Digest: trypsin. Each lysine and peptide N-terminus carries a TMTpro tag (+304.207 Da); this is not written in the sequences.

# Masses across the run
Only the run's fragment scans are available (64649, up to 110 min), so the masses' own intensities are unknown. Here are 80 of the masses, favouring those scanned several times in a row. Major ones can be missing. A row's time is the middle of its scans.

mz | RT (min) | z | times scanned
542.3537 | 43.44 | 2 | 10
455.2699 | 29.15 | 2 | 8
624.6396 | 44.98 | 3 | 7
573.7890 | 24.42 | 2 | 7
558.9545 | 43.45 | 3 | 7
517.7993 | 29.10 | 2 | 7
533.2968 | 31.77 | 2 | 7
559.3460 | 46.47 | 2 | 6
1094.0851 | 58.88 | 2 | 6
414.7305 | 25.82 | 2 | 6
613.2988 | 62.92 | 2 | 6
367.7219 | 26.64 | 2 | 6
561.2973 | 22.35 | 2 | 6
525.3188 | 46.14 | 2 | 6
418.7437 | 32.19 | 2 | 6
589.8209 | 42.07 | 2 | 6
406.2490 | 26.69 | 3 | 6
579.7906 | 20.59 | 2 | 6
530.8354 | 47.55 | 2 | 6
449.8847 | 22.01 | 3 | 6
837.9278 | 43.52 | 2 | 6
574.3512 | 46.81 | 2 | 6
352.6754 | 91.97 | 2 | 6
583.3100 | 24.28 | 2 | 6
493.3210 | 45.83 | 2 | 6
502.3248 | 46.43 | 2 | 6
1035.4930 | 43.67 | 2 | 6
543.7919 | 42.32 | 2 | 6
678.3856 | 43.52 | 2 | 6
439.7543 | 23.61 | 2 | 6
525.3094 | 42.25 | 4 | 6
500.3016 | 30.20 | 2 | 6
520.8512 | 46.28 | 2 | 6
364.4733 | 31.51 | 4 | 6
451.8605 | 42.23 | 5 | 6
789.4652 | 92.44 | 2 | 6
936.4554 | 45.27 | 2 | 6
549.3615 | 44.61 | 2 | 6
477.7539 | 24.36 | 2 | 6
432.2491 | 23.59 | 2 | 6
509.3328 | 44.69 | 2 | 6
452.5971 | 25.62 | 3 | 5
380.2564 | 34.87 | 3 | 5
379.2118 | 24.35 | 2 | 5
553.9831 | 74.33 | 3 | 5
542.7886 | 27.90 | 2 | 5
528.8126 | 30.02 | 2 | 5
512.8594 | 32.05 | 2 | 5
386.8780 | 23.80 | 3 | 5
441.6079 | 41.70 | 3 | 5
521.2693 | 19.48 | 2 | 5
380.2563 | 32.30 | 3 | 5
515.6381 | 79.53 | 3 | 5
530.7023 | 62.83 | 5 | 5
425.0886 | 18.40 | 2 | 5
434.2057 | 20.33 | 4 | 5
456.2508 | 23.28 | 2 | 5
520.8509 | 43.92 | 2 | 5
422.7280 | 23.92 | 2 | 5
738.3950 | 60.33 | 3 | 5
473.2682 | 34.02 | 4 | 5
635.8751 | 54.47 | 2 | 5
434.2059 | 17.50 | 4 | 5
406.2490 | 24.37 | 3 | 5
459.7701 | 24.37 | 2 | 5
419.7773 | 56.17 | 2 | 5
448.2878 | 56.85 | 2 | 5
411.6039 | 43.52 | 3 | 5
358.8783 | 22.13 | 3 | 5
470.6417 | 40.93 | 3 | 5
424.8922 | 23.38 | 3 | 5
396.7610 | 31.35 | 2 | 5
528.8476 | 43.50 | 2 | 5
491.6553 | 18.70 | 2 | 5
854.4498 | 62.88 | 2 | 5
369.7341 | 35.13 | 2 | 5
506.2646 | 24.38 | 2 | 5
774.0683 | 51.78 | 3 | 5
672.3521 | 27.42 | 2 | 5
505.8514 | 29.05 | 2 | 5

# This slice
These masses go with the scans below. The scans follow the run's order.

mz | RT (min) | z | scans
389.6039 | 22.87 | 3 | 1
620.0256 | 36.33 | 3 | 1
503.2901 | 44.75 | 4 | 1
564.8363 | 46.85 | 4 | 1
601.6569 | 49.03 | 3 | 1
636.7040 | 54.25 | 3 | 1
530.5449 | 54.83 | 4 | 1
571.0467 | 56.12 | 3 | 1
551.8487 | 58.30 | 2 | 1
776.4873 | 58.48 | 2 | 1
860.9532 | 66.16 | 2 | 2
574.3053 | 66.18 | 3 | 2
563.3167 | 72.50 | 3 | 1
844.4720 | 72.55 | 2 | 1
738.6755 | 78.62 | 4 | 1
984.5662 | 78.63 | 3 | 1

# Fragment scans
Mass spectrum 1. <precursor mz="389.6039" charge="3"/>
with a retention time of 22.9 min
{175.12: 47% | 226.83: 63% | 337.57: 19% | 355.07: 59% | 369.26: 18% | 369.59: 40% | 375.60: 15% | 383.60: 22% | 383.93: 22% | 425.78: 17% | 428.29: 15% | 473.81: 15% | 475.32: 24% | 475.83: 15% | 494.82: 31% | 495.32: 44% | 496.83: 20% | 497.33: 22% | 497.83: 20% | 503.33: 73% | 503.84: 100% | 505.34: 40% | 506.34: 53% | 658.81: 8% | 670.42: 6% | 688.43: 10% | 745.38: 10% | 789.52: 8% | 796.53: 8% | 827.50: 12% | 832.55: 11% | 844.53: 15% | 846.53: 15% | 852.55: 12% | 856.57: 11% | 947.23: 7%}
Leading candidate: not identified

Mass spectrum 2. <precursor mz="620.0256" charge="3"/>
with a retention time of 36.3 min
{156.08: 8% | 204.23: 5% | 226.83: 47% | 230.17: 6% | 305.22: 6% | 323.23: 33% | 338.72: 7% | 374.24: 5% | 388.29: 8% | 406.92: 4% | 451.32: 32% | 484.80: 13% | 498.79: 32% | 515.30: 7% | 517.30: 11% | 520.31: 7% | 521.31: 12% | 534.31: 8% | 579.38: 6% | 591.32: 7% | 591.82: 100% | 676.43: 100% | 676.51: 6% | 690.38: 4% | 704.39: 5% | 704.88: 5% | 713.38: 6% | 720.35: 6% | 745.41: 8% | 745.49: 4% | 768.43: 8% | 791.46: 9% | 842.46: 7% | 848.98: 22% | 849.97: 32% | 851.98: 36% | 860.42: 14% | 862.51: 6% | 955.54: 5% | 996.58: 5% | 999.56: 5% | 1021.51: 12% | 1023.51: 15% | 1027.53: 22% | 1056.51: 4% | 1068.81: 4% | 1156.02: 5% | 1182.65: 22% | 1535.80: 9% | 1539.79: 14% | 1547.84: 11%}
Leading candidate: IFYPEDLPQK (prob. 35%); else something unlisted (prob. 65%)
Labelled peaks:
- tag ion, 305.22
- y3^2, 338.72
- y1, 451.32
- y6^2, 517.30
- y2, 579.38
- y3, 676.43
- b7, 1182.65

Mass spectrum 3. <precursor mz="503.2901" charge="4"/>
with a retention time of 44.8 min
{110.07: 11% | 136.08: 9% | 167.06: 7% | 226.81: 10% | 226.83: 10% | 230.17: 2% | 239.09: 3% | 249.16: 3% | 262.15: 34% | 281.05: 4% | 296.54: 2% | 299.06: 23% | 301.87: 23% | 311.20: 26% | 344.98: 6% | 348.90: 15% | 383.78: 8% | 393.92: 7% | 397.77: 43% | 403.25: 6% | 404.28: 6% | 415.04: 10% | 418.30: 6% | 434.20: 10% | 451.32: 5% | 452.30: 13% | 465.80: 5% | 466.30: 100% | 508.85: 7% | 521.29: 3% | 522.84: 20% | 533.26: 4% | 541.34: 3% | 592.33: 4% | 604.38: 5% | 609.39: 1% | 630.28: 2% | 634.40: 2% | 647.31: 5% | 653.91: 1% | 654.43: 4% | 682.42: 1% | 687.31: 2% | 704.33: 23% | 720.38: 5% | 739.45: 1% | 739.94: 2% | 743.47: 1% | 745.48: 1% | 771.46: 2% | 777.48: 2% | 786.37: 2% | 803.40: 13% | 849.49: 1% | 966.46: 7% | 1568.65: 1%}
Leading candidate: GKHLYVGNVGDSR (prob. 99%)
Labelled peaks:
- Imm-H, 110.07
- Imm-Y, 136.08
- y2, 262.15
- b3^3, 311.20
- b4^3, 348.90
- b2^2, 397.77
- b5^3, 403.25
- y4, 434.20
- b3^2, 466.30
- b4^2, 522.84
- y5, 533.26
- b5^2, 604.38
- y6-NH3, 630.28
- y6, 647.31
- b6^2, 653.91
- b7^2, 682.42
- y7-NH3, 687.31
- y7, 704.33
- b8^2, 739.45
- b8^2+i, 739.94
- y8-NH3, 786.37
- y8, 803.40
- y9, 966.46

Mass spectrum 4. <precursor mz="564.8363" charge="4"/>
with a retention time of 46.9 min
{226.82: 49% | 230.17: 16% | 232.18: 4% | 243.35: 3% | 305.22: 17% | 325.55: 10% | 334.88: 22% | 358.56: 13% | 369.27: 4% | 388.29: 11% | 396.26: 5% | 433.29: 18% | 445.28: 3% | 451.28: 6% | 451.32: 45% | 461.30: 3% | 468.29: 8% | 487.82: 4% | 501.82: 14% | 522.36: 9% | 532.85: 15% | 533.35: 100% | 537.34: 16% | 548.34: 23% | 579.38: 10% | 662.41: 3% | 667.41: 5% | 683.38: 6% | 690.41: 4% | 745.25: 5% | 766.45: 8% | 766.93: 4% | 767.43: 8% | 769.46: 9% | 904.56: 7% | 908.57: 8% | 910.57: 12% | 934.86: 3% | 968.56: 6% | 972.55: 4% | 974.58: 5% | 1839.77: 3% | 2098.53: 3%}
Leading candidate: KQHALFSEQQK (prob. 90%)
Labelled peaks:
- tag ion, 305.22
- b3^3, 334.88
- b4^3, 358.56
- b1^2, 369.27
- b5^3, 396.26
- b2^2, 433.29
- b6^3, 445.28
- y1, 451.32
- b3^2, 501.82
- b4^2, 537.34
- y2, 579.38
- b6^2, 667.41
- y3-NH3, 690.41
- b8-H2O^2, 766.45
- b8-NH3^2, 766.93

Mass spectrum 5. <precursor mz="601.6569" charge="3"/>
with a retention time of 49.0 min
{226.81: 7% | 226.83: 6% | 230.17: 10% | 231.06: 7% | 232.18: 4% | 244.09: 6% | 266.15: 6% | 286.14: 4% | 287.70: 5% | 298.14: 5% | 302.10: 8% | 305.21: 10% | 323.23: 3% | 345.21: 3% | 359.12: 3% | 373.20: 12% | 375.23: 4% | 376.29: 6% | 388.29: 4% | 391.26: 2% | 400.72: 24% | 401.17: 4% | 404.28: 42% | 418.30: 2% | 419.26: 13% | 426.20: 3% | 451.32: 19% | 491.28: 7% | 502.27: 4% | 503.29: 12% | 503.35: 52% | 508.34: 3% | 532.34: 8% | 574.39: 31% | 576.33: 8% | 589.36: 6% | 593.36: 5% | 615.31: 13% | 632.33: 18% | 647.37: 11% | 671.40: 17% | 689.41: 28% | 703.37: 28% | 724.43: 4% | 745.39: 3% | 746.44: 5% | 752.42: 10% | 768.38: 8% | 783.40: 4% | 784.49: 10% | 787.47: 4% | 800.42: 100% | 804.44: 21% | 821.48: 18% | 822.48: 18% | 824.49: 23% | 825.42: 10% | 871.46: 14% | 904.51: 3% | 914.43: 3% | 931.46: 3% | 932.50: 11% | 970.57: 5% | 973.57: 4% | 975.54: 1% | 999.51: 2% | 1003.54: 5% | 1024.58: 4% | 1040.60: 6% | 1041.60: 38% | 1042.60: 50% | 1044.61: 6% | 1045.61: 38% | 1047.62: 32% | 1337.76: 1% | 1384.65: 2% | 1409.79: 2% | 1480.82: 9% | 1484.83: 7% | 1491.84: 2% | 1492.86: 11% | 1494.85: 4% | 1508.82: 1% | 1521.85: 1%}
Leading candidate: VVADDQAPAEQSLR (prob. 99%)
Labelled peaks:
- int. DD, 231.06
- int. DQ, 244.09
- int. VAD, 286.14
- int. PAE, 298.14
- int. ADD, 302.10
- tag ion, 305.21
- int. DDQ, 359.12
- y3, 375.23
- a1, 376.29
- y7^2, 400.72
- int. VADD, 401.17
- b1, 404.28
- int. PAEQ, 426.20
- y4, 503.29
- b2, 503.35
- b3, 574.39
- y5-NH3, 615.31
- y5, 632.33
- b4-H2O, 671.40
- b4, 689.41
- y6, 703.37
- y7-NH3, 783.40
- y7, 800.42
- b5, 804.44
- y8, 871.46
- a6, 904.51
- b6, 932.50
- a7, 975.54
- y9, 999.51
- b7, 1003.54

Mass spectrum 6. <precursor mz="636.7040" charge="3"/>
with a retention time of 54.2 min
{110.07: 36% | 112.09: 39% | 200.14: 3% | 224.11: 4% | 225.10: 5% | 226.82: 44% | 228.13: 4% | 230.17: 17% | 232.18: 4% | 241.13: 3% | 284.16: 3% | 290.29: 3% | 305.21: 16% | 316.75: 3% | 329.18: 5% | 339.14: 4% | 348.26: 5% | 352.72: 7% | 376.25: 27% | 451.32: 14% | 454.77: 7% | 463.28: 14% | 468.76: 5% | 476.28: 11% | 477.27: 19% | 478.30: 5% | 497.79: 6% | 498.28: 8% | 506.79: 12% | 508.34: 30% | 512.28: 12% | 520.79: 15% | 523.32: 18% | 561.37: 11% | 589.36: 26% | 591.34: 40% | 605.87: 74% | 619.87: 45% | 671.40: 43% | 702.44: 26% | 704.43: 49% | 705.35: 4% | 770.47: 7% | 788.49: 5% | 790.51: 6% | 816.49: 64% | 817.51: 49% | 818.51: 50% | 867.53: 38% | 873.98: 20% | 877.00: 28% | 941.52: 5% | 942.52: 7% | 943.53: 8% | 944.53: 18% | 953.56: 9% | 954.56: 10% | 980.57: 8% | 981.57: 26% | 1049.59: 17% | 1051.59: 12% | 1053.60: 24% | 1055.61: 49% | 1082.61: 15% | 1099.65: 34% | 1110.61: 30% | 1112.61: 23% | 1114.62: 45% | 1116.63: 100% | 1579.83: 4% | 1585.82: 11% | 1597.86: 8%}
Leading candidate: NGLINHSPVYGK picked at isotope +1 (prob. 99%)
Labelled peaks:
- Imm-H, 110.07
- int. SPV, 284.16
- tag ion, 305.21
- int. NHS, 339.14
- y1, 451.32
- b6-NH3^2, 468.76
- b2, 476.28
- b6^2, 477.27
- y2, 508.34
- b7-NH3^2, 512.28
- b7^2, 520.79
- a3, 561.37
- b3, 589.36
- y3, 671.40
- b4, 702.44
- y4, 770.47
- a5, 788.49
- b5, 816.49
- y5, 867.53
- y6, 954.56

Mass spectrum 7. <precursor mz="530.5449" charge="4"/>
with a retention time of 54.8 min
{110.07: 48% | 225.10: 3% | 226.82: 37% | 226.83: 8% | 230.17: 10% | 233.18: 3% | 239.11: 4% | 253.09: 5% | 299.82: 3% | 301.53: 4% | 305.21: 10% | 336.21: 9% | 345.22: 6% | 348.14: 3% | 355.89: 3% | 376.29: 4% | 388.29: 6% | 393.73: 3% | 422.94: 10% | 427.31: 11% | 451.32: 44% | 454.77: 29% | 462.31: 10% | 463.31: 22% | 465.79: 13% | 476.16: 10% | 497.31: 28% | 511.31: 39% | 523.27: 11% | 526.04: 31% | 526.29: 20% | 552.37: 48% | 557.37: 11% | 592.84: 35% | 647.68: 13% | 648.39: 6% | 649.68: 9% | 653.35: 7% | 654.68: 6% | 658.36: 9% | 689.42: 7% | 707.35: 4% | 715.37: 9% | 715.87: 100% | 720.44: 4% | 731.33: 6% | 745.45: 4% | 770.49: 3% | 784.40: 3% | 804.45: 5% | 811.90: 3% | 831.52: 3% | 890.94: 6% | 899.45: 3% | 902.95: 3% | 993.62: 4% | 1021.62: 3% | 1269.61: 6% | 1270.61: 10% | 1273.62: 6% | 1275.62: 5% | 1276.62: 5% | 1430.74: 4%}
Leading candidate: RLYGNLYMDHTK (prob. 99%)
Labelled peaks:
- Imm-H, 110.07
- int. DH-CO, 225.10
- int. HT, 239.11
- int. DH, 253.09
- tag ion, 305.21
- y3-H2O^2, 336.21
- y3^2, 345.22
- y4-H2O^2, 393.73
- y1, 451.32
- b5^2, 454.77
- b6^2, 511.31
- b10^3, 523.27
- prec-H2O^4, 526.04
- prec-NH3^4, 526.29
- y2, 552.37
- b2-NH3, 557.37
- b7^2, 592.84
- b8^2, 658.36
- y3, 689.42
- b9^2, 715.87
- b3-NH3, 720.44
- b10^2, 784.40
- y4, 804.45
- b9, 1430.74

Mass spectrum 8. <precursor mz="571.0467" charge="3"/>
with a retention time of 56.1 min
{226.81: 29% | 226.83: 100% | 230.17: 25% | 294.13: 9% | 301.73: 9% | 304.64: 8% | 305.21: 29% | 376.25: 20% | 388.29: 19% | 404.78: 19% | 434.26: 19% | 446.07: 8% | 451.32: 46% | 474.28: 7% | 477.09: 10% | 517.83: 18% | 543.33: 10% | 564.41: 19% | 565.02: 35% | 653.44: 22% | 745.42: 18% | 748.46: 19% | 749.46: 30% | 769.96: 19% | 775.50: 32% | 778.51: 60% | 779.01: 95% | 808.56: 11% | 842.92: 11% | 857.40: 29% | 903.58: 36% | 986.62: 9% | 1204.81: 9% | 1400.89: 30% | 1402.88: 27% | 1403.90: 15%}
Leading candidate: AKPEIIK (prob. 98%)
Labelled peaks:
- tag ion, 305.21
- b1, 376.25
- b2^2, 404.78
- y1, 451.32
- b4^2, 517.83
- y2, 564.41
- b2, 808.56
- y5, 903.58

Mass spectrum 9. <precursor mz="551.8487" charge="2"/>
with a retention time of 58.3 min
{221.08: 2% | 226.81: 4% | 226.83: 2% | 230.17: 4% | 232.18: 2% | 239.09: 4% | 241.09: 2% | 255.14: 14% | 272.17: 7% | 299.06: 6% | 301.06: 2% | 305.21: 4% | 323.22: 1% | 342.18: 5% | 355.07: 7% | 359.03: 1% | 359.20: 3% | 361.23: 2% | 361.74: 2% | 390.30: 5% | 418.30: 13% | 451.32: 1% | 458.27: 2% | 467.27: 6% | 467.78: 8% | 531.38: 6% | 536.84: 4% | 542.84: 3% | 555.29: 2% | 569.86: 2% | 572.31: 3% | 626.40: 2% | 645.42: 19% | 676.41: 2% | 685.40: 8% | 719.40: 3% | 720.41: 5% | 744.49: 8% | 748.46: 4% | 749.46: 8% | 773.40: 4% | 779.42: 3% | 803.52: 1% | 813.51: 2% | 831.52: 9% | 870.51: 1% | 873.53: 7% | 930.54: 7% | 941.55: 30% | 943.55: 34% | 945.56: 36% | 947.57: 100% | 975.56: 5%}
Leading candidate: ILNVSPR (prob. 99%)
Labelled peaks:
- y2-NH3, 255.14
- y2, 272.17
- tag ion, 305.21
- y3-NH3, 342.18
- y3, 359.20
- a1, 390.30
- b1, 418.30
- y4, 458.27
- b2, 531.38
- prec-H2O^2, 542.84
- y5-NH3, 555.29
- y5, 572.31
- b3, 645.42
- y6, 685.40
- b4, 744.49
- a5, 803.52
- b5-H2O, 813.51
- b5, 831.52

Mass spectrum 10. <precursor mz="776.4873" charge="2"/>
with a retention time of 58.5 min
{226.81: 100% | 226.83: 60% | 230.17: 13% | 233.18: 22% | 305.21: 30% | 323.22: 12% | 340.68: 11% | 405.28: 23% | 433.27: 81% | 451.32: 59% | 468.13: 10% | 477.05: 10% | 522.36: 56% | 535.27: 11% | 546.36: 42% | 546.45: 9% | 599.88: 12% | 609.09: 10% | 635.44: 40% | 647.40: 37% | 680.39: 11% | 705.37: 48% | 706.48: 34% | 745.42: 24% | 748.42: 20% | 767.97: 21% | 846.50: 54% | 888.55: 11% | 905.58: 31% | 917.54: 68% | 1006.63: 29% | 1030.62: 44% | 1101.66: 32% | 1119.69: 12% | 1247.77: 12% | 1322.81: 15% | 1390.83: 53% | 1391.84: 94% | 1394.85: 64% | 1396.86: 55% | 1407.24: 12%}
Leading candidate: QLTQAALAK (prob. 99%)
Labelled peaks:
- tag ion, 305.21
- a1, 405.28
- b1, 433.27
- y1, 451.32
- y2, 522.36
- b2, 546.36
- y3, 635.44
- b3, 647.40
- y4, 706.48
- prec-NH3^2, 767.97
- b5, 846.50
- y6-NH3, 888.55
- y6, 905.58
- b6, 917.54
- y7, 1006.63
- b7, 1030.62
- b8, 1101.66
- y8, 1119.69

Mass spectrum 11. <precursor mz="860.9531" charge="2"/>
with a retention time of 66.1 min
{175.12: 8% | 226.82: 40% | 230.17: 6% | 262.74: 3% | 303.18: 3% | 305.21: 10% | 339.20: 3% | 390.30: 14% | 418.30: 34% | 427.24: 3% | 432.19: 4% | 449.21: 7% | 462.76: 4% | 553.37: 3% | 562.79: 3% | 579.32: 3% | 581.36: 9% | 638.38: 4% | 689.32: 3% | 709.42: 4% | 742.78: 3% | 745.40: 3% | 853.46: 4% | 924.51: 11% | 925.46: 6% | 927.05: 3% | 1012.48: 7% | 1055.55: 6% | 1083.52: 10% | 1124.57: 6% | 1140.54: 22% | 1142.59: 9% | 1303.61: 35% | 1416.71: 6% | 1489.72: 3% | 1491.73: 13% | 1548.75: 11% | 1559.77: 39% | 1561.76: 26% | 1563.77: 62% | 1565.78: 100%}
Leading candidate: LYGASGAMSIYQR (prob. 99%)
Labelled peaks:
- y1, 175.12
- y2, 303.18
- tag ion, 305.21
- a1, 390.30
- b1, 418.30
- y3-NH3, 449.21
- a2, 553.37
- y4, 579.32
- b2, 581.36
- b3, 638.38
- b4, 709.42
- b6, 853.46
- b7, 924.51
- y8, 925.46
- y9, 1012.48
- b8, 1055.55
- y10, 1083.52
- b9-H2O, 1124.57
- y11, 1140.54
- b9, 1142.59
- y12, 1303.61

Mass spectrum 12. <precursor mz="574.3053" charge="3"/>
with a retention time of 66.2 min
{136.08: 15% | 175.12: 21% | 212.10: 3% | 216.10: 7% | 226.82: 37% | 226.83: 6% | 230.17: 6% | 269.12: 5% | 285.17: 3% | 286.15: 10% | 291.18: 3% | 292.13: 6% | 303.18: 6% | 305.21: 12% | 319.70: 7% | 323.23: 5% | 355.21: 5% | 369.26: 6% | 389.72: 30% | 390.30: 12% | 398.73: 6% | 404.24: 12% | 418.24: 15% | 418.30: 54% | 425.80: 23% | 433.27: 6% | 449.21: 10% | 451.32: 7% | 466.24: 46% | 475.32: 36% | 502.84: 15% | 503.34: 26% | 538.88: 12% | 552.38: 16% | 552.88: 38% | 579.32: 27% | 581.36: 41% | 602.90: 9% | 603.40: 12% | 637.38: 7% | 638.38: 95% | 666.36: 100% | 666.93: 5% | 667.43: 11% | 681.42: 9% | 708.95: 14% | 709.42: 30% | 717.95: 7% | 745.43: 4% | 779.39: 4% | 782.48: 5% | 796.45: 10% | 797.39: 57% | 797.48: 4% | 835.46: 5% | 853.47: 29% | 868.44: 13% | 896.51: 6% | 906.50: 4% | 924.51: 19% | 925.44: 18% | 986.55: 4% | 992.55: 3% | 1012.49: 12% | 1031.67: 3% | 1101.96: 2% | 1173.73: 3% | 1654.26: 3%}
The same neutral mass as scan 11, at another charge and at about the same time. Shared peaks include scan 11's b3, b4, b6, b7, y1, y2, y4 and y9.
Leading candidate: LYGASGAMSIYQR (prob. 99%)
Labelled peaks:
- Imm-Y, 136.08
- y1, 175.12
- int. GAS, 216.10
- y2-H2O, 285.17
- y2-NH3, 286.15
- int. YQ, 292.13
- y2, 303.18
- tag ion, 305.21
- a1, 390.30
- b1, 418.30
- y3-NH3, 449.21
- y3, 466.24
- y4, 579.32
- b2, 581.36
- b3, 638.38
- y5, 666.36
- a4, 681.42
- b4, 709.42
- y6-H2O, 779.39
- b5, 796.45
- y6, 797.39
- b6-H2O, 835.46
- b6, 853.47
- y7, 868.44
- a7, 896.51
- b7-H2O, 906.50
- b7, 924.51
- y9, 1012.49

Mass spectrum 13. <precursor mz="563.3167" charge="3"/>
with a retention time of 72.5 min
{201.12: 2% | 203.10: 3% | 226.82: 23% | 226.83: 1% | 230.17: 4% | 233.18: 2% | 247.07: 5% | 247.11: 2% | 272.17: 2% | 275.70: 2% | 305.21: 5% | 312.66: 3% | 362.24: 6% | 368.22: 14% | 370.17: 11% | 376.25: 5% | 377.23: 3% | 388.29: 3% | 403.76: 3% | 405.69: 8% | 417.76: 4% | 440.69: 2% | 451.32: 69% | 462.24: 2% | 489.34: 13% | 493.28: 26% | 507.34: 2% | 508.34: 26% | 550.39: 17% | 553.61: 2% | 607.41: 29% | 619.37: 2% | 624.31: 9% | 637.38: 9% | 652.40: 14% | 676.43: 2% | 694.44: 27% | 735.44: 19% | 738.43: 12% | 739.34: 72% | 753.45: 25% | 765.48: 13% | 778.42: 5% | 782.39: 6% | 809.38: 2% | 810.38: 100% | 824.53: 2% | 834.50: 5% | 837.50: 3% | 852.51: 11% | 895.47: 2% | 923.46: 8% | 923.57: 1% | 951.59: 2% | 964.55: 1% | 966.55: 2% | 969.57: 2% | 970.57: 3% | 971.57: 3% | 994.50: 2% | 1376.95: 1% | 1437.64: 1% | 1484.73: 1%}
Leading candidate: GMMDAIASGVK (prob. 99%)
Labelled peaks:
- int. MD, 247.07
- y2^2, 275.70
- tag ion, 305.21
- b1, 362.24
- y1, 451.32
- b2, 493.28
- y2, 550.39
- y3, 607.41
- b3, 624.31
- y4-H2O, 676.43
- y4, 694.44
- b4, 739.34
- y5, 765.48
- a5, 782.39
- b5, 810.38
- a6, 895.47
- b6, 923.46
- b7, 994.50
Another precursor seems to contribute: ALYTVVTEGK, charge 3, m/z 563.67; its peaks: b2 489.34, y2 508.34, y3 637.38, b3 652.40, y4 738.43, b4 753.45, y5 837.50, b5 852.51, b6 951.59

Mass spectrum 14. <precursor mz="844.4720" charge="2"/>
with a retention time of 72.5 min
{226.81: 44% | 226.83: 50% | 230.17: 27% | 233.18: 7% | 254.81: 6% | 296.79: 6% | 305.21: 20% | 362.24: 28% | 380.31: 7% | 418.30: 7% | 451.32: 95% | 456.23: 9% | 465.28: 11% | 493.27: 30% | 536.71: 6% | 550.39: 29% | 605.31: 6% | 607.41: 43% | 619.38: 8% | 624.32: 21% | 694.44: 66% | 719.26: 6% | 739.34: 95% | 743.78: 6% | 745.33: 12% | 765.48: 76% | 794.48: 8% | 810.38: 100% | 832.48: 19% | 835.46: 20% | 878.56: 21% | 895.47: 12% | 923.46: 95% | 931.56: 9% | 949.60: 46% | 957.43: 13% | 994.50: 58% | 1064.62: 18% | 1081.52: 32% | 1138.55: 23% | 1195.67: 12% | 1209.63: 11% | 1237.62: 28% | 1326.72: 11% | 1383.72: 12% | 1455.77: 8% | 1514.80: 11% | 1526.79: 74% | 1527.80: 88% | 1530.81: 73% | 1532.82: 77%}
Same neutral mass as scan 13, at another charge and at about the same time. Shared peaks include scan 13's b5, b6, b7, y1, y2, y3, y4 and y5.
Leading candidate: GMMDAIASGVK (prob. 99%)
Labelled peaks:
- tag ion, 305.21
- b1, 362.24
- y1, 451.32
- a2, 465.28
- b2, 493.27
- y2, 550.39
- y3, 607.41
- b3, 624.32
- y4, 694.44
- b4, 739.34
- y5, 765.48
- b5, 810.38
- prec-H2O^2, 835.46
- y6, 878.56
- a6, 895.47
- b6, 923.46
- y7, 949.60
- b7, 994.50
- y8, 1064.62
- b8, 1081.52
- b9, 1138.55
- y9, 1195.67
- a10, 1209.63
- b10, 1237.62

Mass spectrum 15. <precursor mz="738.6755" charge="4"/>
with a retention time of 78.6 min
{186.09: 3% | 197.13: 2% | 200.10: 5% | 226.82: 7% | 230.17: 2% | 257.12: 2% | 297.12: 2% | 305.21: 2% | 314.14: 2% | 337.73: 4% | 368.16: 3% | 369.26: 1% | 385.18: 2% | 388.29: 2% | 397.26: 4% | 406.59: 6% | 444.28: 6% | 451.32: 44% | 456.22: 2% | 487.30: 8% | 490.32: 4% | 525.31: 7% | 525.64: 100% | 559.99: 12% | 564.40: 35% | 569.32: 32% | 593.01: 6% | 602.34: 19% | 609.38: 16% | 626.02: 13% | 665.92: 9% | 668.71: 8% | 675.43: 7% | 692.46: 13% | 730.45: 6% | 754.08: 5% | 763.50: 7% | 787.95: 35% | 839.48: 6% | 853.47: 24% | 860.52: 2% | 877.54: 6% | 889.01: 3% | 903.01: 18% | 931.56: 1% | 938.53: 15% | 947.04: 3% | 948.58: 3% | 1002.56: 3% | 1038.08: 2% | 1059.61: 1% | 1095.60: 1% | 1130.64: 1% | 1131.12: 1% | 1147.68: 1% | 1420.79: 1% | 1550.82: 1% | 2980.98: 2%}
Leading candidate: KIETHLEDMVAQANAQLK (prob. 99%)
Labelled peaks:
- int. AN, 186.09
- int. AQ, 200.10
- int. ANA, 257.12
- tag ion, 305.21
- int. QAN, 314.14
- int. ETH, 368.16
- b1^2, 369.26
- int. AQAN, 385.18
- b5^3, 406.59
- b6^3, 444.28
- y1, 451.32
- b7^3, 487.30
- b3^2, 490.32
- b8^3, 525.64
- y2, 564.40
- b9^3, 569.32
- b10^3, 602.34
- b5^2, 609.38
- b11^3, 626.02
- b6^2, 665.92
- b12^3, 668.71
- y3-NH3, 675.43
- y3, 692.46
- b7^2, 730.45
- b15^3, 754.08
- y4, 763.50
- b8^2, 787.95
- b9^2, 853.47
- y5-NH3, 860.52
- y5, 877.54
- b10^2, 903.01
- y6-NH3, 931.56
- b11^2, 938.53
- y6, 948.58
- b12^2, 1002.56
- b13^2, 1038.08
- y7-NH3, 1059.61
- y8, 1147.68

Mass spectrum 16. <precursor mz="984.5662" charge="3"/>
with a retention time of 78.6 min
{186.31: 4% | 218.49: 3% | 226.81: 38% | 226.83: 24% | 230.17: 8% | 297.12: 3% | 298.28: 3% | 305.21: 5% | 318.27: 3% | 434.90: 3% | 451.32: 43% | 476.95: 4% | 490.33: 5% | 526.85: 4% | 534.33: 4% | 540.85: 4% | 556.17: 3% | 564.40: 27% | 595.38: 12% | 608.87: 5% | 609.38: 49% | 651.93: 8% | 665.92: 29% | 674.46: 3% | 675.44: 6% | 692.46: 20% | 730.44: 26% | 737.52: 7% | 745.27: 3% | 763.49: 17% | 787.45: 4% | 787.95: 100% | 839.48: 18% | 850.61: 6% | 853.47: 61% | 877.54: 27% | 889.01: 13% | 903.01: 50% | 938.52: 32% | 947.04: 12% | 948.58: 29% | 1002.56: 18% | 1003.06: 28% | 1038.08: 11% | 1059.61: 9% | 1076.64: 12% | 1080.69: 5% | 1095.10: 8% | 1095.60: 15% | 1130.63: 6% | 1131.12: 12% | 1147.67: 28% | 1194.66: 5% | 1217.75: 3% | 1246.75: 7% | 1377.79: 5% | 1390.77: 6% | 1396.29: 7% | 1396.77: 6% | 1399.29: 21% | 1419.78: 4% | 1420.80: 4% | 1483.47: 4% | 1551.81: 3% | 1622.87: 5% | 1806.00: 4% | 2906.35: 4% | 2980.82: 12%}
Same neutral mass as scan 15, at another charge and at about the same time. Shared peaks include scan 15's b13^2, y1, y2, y3, y4, y5, y6 and y8.
Leading candidate: KIETHLEDMVAQANAQLK (prob. 99%)
Labelled peaks:
- tag ion, 305.21
- y1, 451.32
- b3^2, 490.33
- b4^2, 540.85
- y2, 564.40
- b5^2, 609.38
- b6^2, 665.92
- y3-H2O, 674.46
- y3-NH3, 675.44
- y3, 692.46
- b7^2, 730.44
- b1, 737.52
- y4, 763.49
- b8^2, 787.95
- b2, 850.61
- b9^2, 853.47
- y5, 877.54
- b10^2, 903.01
- b11^2, 938.52
- y6, 948.58
- b12^2, 1002.56
- b12^2+i, 1003.06
- b13^2, 1038.08
- y7-NH3, 1059.61
- y7, 1076.64
- b4, 1080.69
- b14^2, 1095.10
- b14^2+i, 1095.60
- b15^2, 1130.63
- y8, 1147.67
- b16^2, 1194.66
- b5, 1217.75
- y9, 1246.75
- y10, 1377.79

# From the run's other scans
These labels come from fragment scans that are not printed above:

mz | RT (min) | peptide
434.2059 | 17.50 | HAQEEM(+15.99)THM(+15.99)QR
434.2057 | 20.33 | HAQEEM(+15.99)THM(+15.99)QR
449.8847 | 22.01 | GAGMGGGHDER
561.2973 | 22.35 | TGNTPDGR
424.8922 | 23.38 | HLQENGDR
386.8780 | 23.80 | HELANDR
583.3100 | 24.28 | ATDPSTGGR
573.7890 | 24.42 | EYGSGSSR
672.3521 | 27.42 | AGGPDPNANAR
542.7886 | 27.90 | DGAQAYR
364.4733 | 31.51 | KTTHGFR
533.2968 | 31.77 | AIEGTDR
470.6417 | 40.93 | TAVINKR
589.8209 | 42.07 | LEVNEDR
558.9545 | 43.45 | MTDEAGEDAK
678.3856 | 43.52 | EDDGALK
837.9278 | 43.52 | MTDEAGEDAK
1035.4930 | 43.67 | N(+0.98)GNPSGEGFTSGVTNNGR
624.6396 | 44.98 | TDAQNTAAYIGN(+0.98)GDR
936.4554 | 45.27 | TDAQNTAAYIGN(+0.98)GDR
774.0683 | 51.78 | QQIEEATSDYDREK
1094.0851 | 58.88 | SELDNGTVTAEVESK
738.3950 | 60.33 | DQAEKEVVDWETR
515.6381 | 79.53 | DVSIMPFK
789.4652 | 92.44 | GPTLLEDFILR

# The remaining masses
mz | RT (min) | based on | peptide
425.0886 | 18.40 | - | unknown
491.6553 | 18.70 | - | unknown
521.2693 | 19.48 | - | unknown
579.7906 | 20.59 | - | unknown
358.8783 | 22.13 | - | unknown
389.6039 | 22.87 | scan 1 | unknown
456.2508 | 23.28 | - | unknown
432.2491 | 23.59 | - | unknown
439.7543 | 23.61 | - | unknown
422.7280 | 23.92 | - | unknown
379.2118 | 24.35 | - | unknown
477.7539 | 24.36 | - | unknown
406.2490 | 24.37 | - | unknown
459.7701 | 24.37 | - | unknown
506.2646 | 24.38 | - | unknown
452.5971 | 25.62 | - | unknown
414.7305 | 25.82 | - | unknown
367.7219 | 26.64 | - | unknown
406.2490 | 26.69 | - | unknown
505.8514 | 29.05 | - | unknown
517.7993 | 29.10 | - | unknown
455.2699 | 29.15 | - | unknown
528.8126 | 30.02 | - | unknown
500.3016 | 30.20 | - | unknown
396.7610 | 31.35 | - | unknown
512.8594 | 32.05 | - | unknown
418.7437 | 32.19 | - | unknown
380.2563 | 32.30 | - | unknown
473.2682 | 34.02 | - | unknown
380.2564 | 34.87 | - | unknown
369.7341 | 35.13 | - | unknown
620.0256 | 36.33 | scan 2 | IFYPEDLPQK (only a guess)
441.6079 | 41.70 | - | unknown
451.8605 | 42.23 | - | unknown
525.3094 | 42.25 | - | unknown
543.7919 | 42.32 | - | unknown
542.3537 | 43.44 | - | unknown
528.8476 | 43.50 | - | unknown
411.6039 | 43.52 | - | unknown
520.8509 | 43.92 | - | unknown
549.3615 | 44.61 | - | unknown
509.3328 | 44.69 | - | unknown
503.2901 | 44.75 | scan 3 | GKHLYVGNVGDSR
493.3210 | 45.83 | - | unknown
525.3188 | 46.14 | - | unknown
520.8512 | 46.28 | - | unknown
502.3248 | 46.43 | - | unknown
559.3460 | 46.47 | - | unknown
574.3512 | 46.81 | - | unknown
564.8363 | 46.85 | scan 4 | KQHALFSEQQK
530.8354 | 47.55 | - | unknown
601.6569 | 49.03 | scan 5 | VVADDQAPAEQSLR
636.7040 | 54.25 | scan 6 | NGLINHSPVYGK picked at isotope +1
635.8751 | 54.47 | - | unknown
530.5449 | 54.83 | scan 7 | RLYGNLYMDHTK
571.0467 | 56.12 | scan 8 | AKPEIIK
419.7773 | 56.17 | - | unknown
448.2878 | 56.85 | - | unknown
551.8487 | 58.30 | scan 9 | ILNVSPR
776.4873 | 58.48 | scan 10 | QLTQAALAK
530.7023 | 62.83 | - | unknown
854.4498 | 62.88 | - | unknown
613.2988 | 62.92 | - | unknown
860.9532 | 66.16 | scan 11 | LYGASGAMSIYQR
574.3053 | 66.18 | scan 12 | LYGASGAMSIYQR
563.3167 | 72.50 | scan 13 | GMMDAIASGVK
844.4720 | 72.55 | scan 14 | GMMDAIASGVK
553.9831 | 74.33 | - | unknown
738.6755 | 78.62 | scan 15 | KIETHLEDMVAQANAQLK
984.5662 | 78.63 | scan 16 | KIETHLEDMVAQANAQLK
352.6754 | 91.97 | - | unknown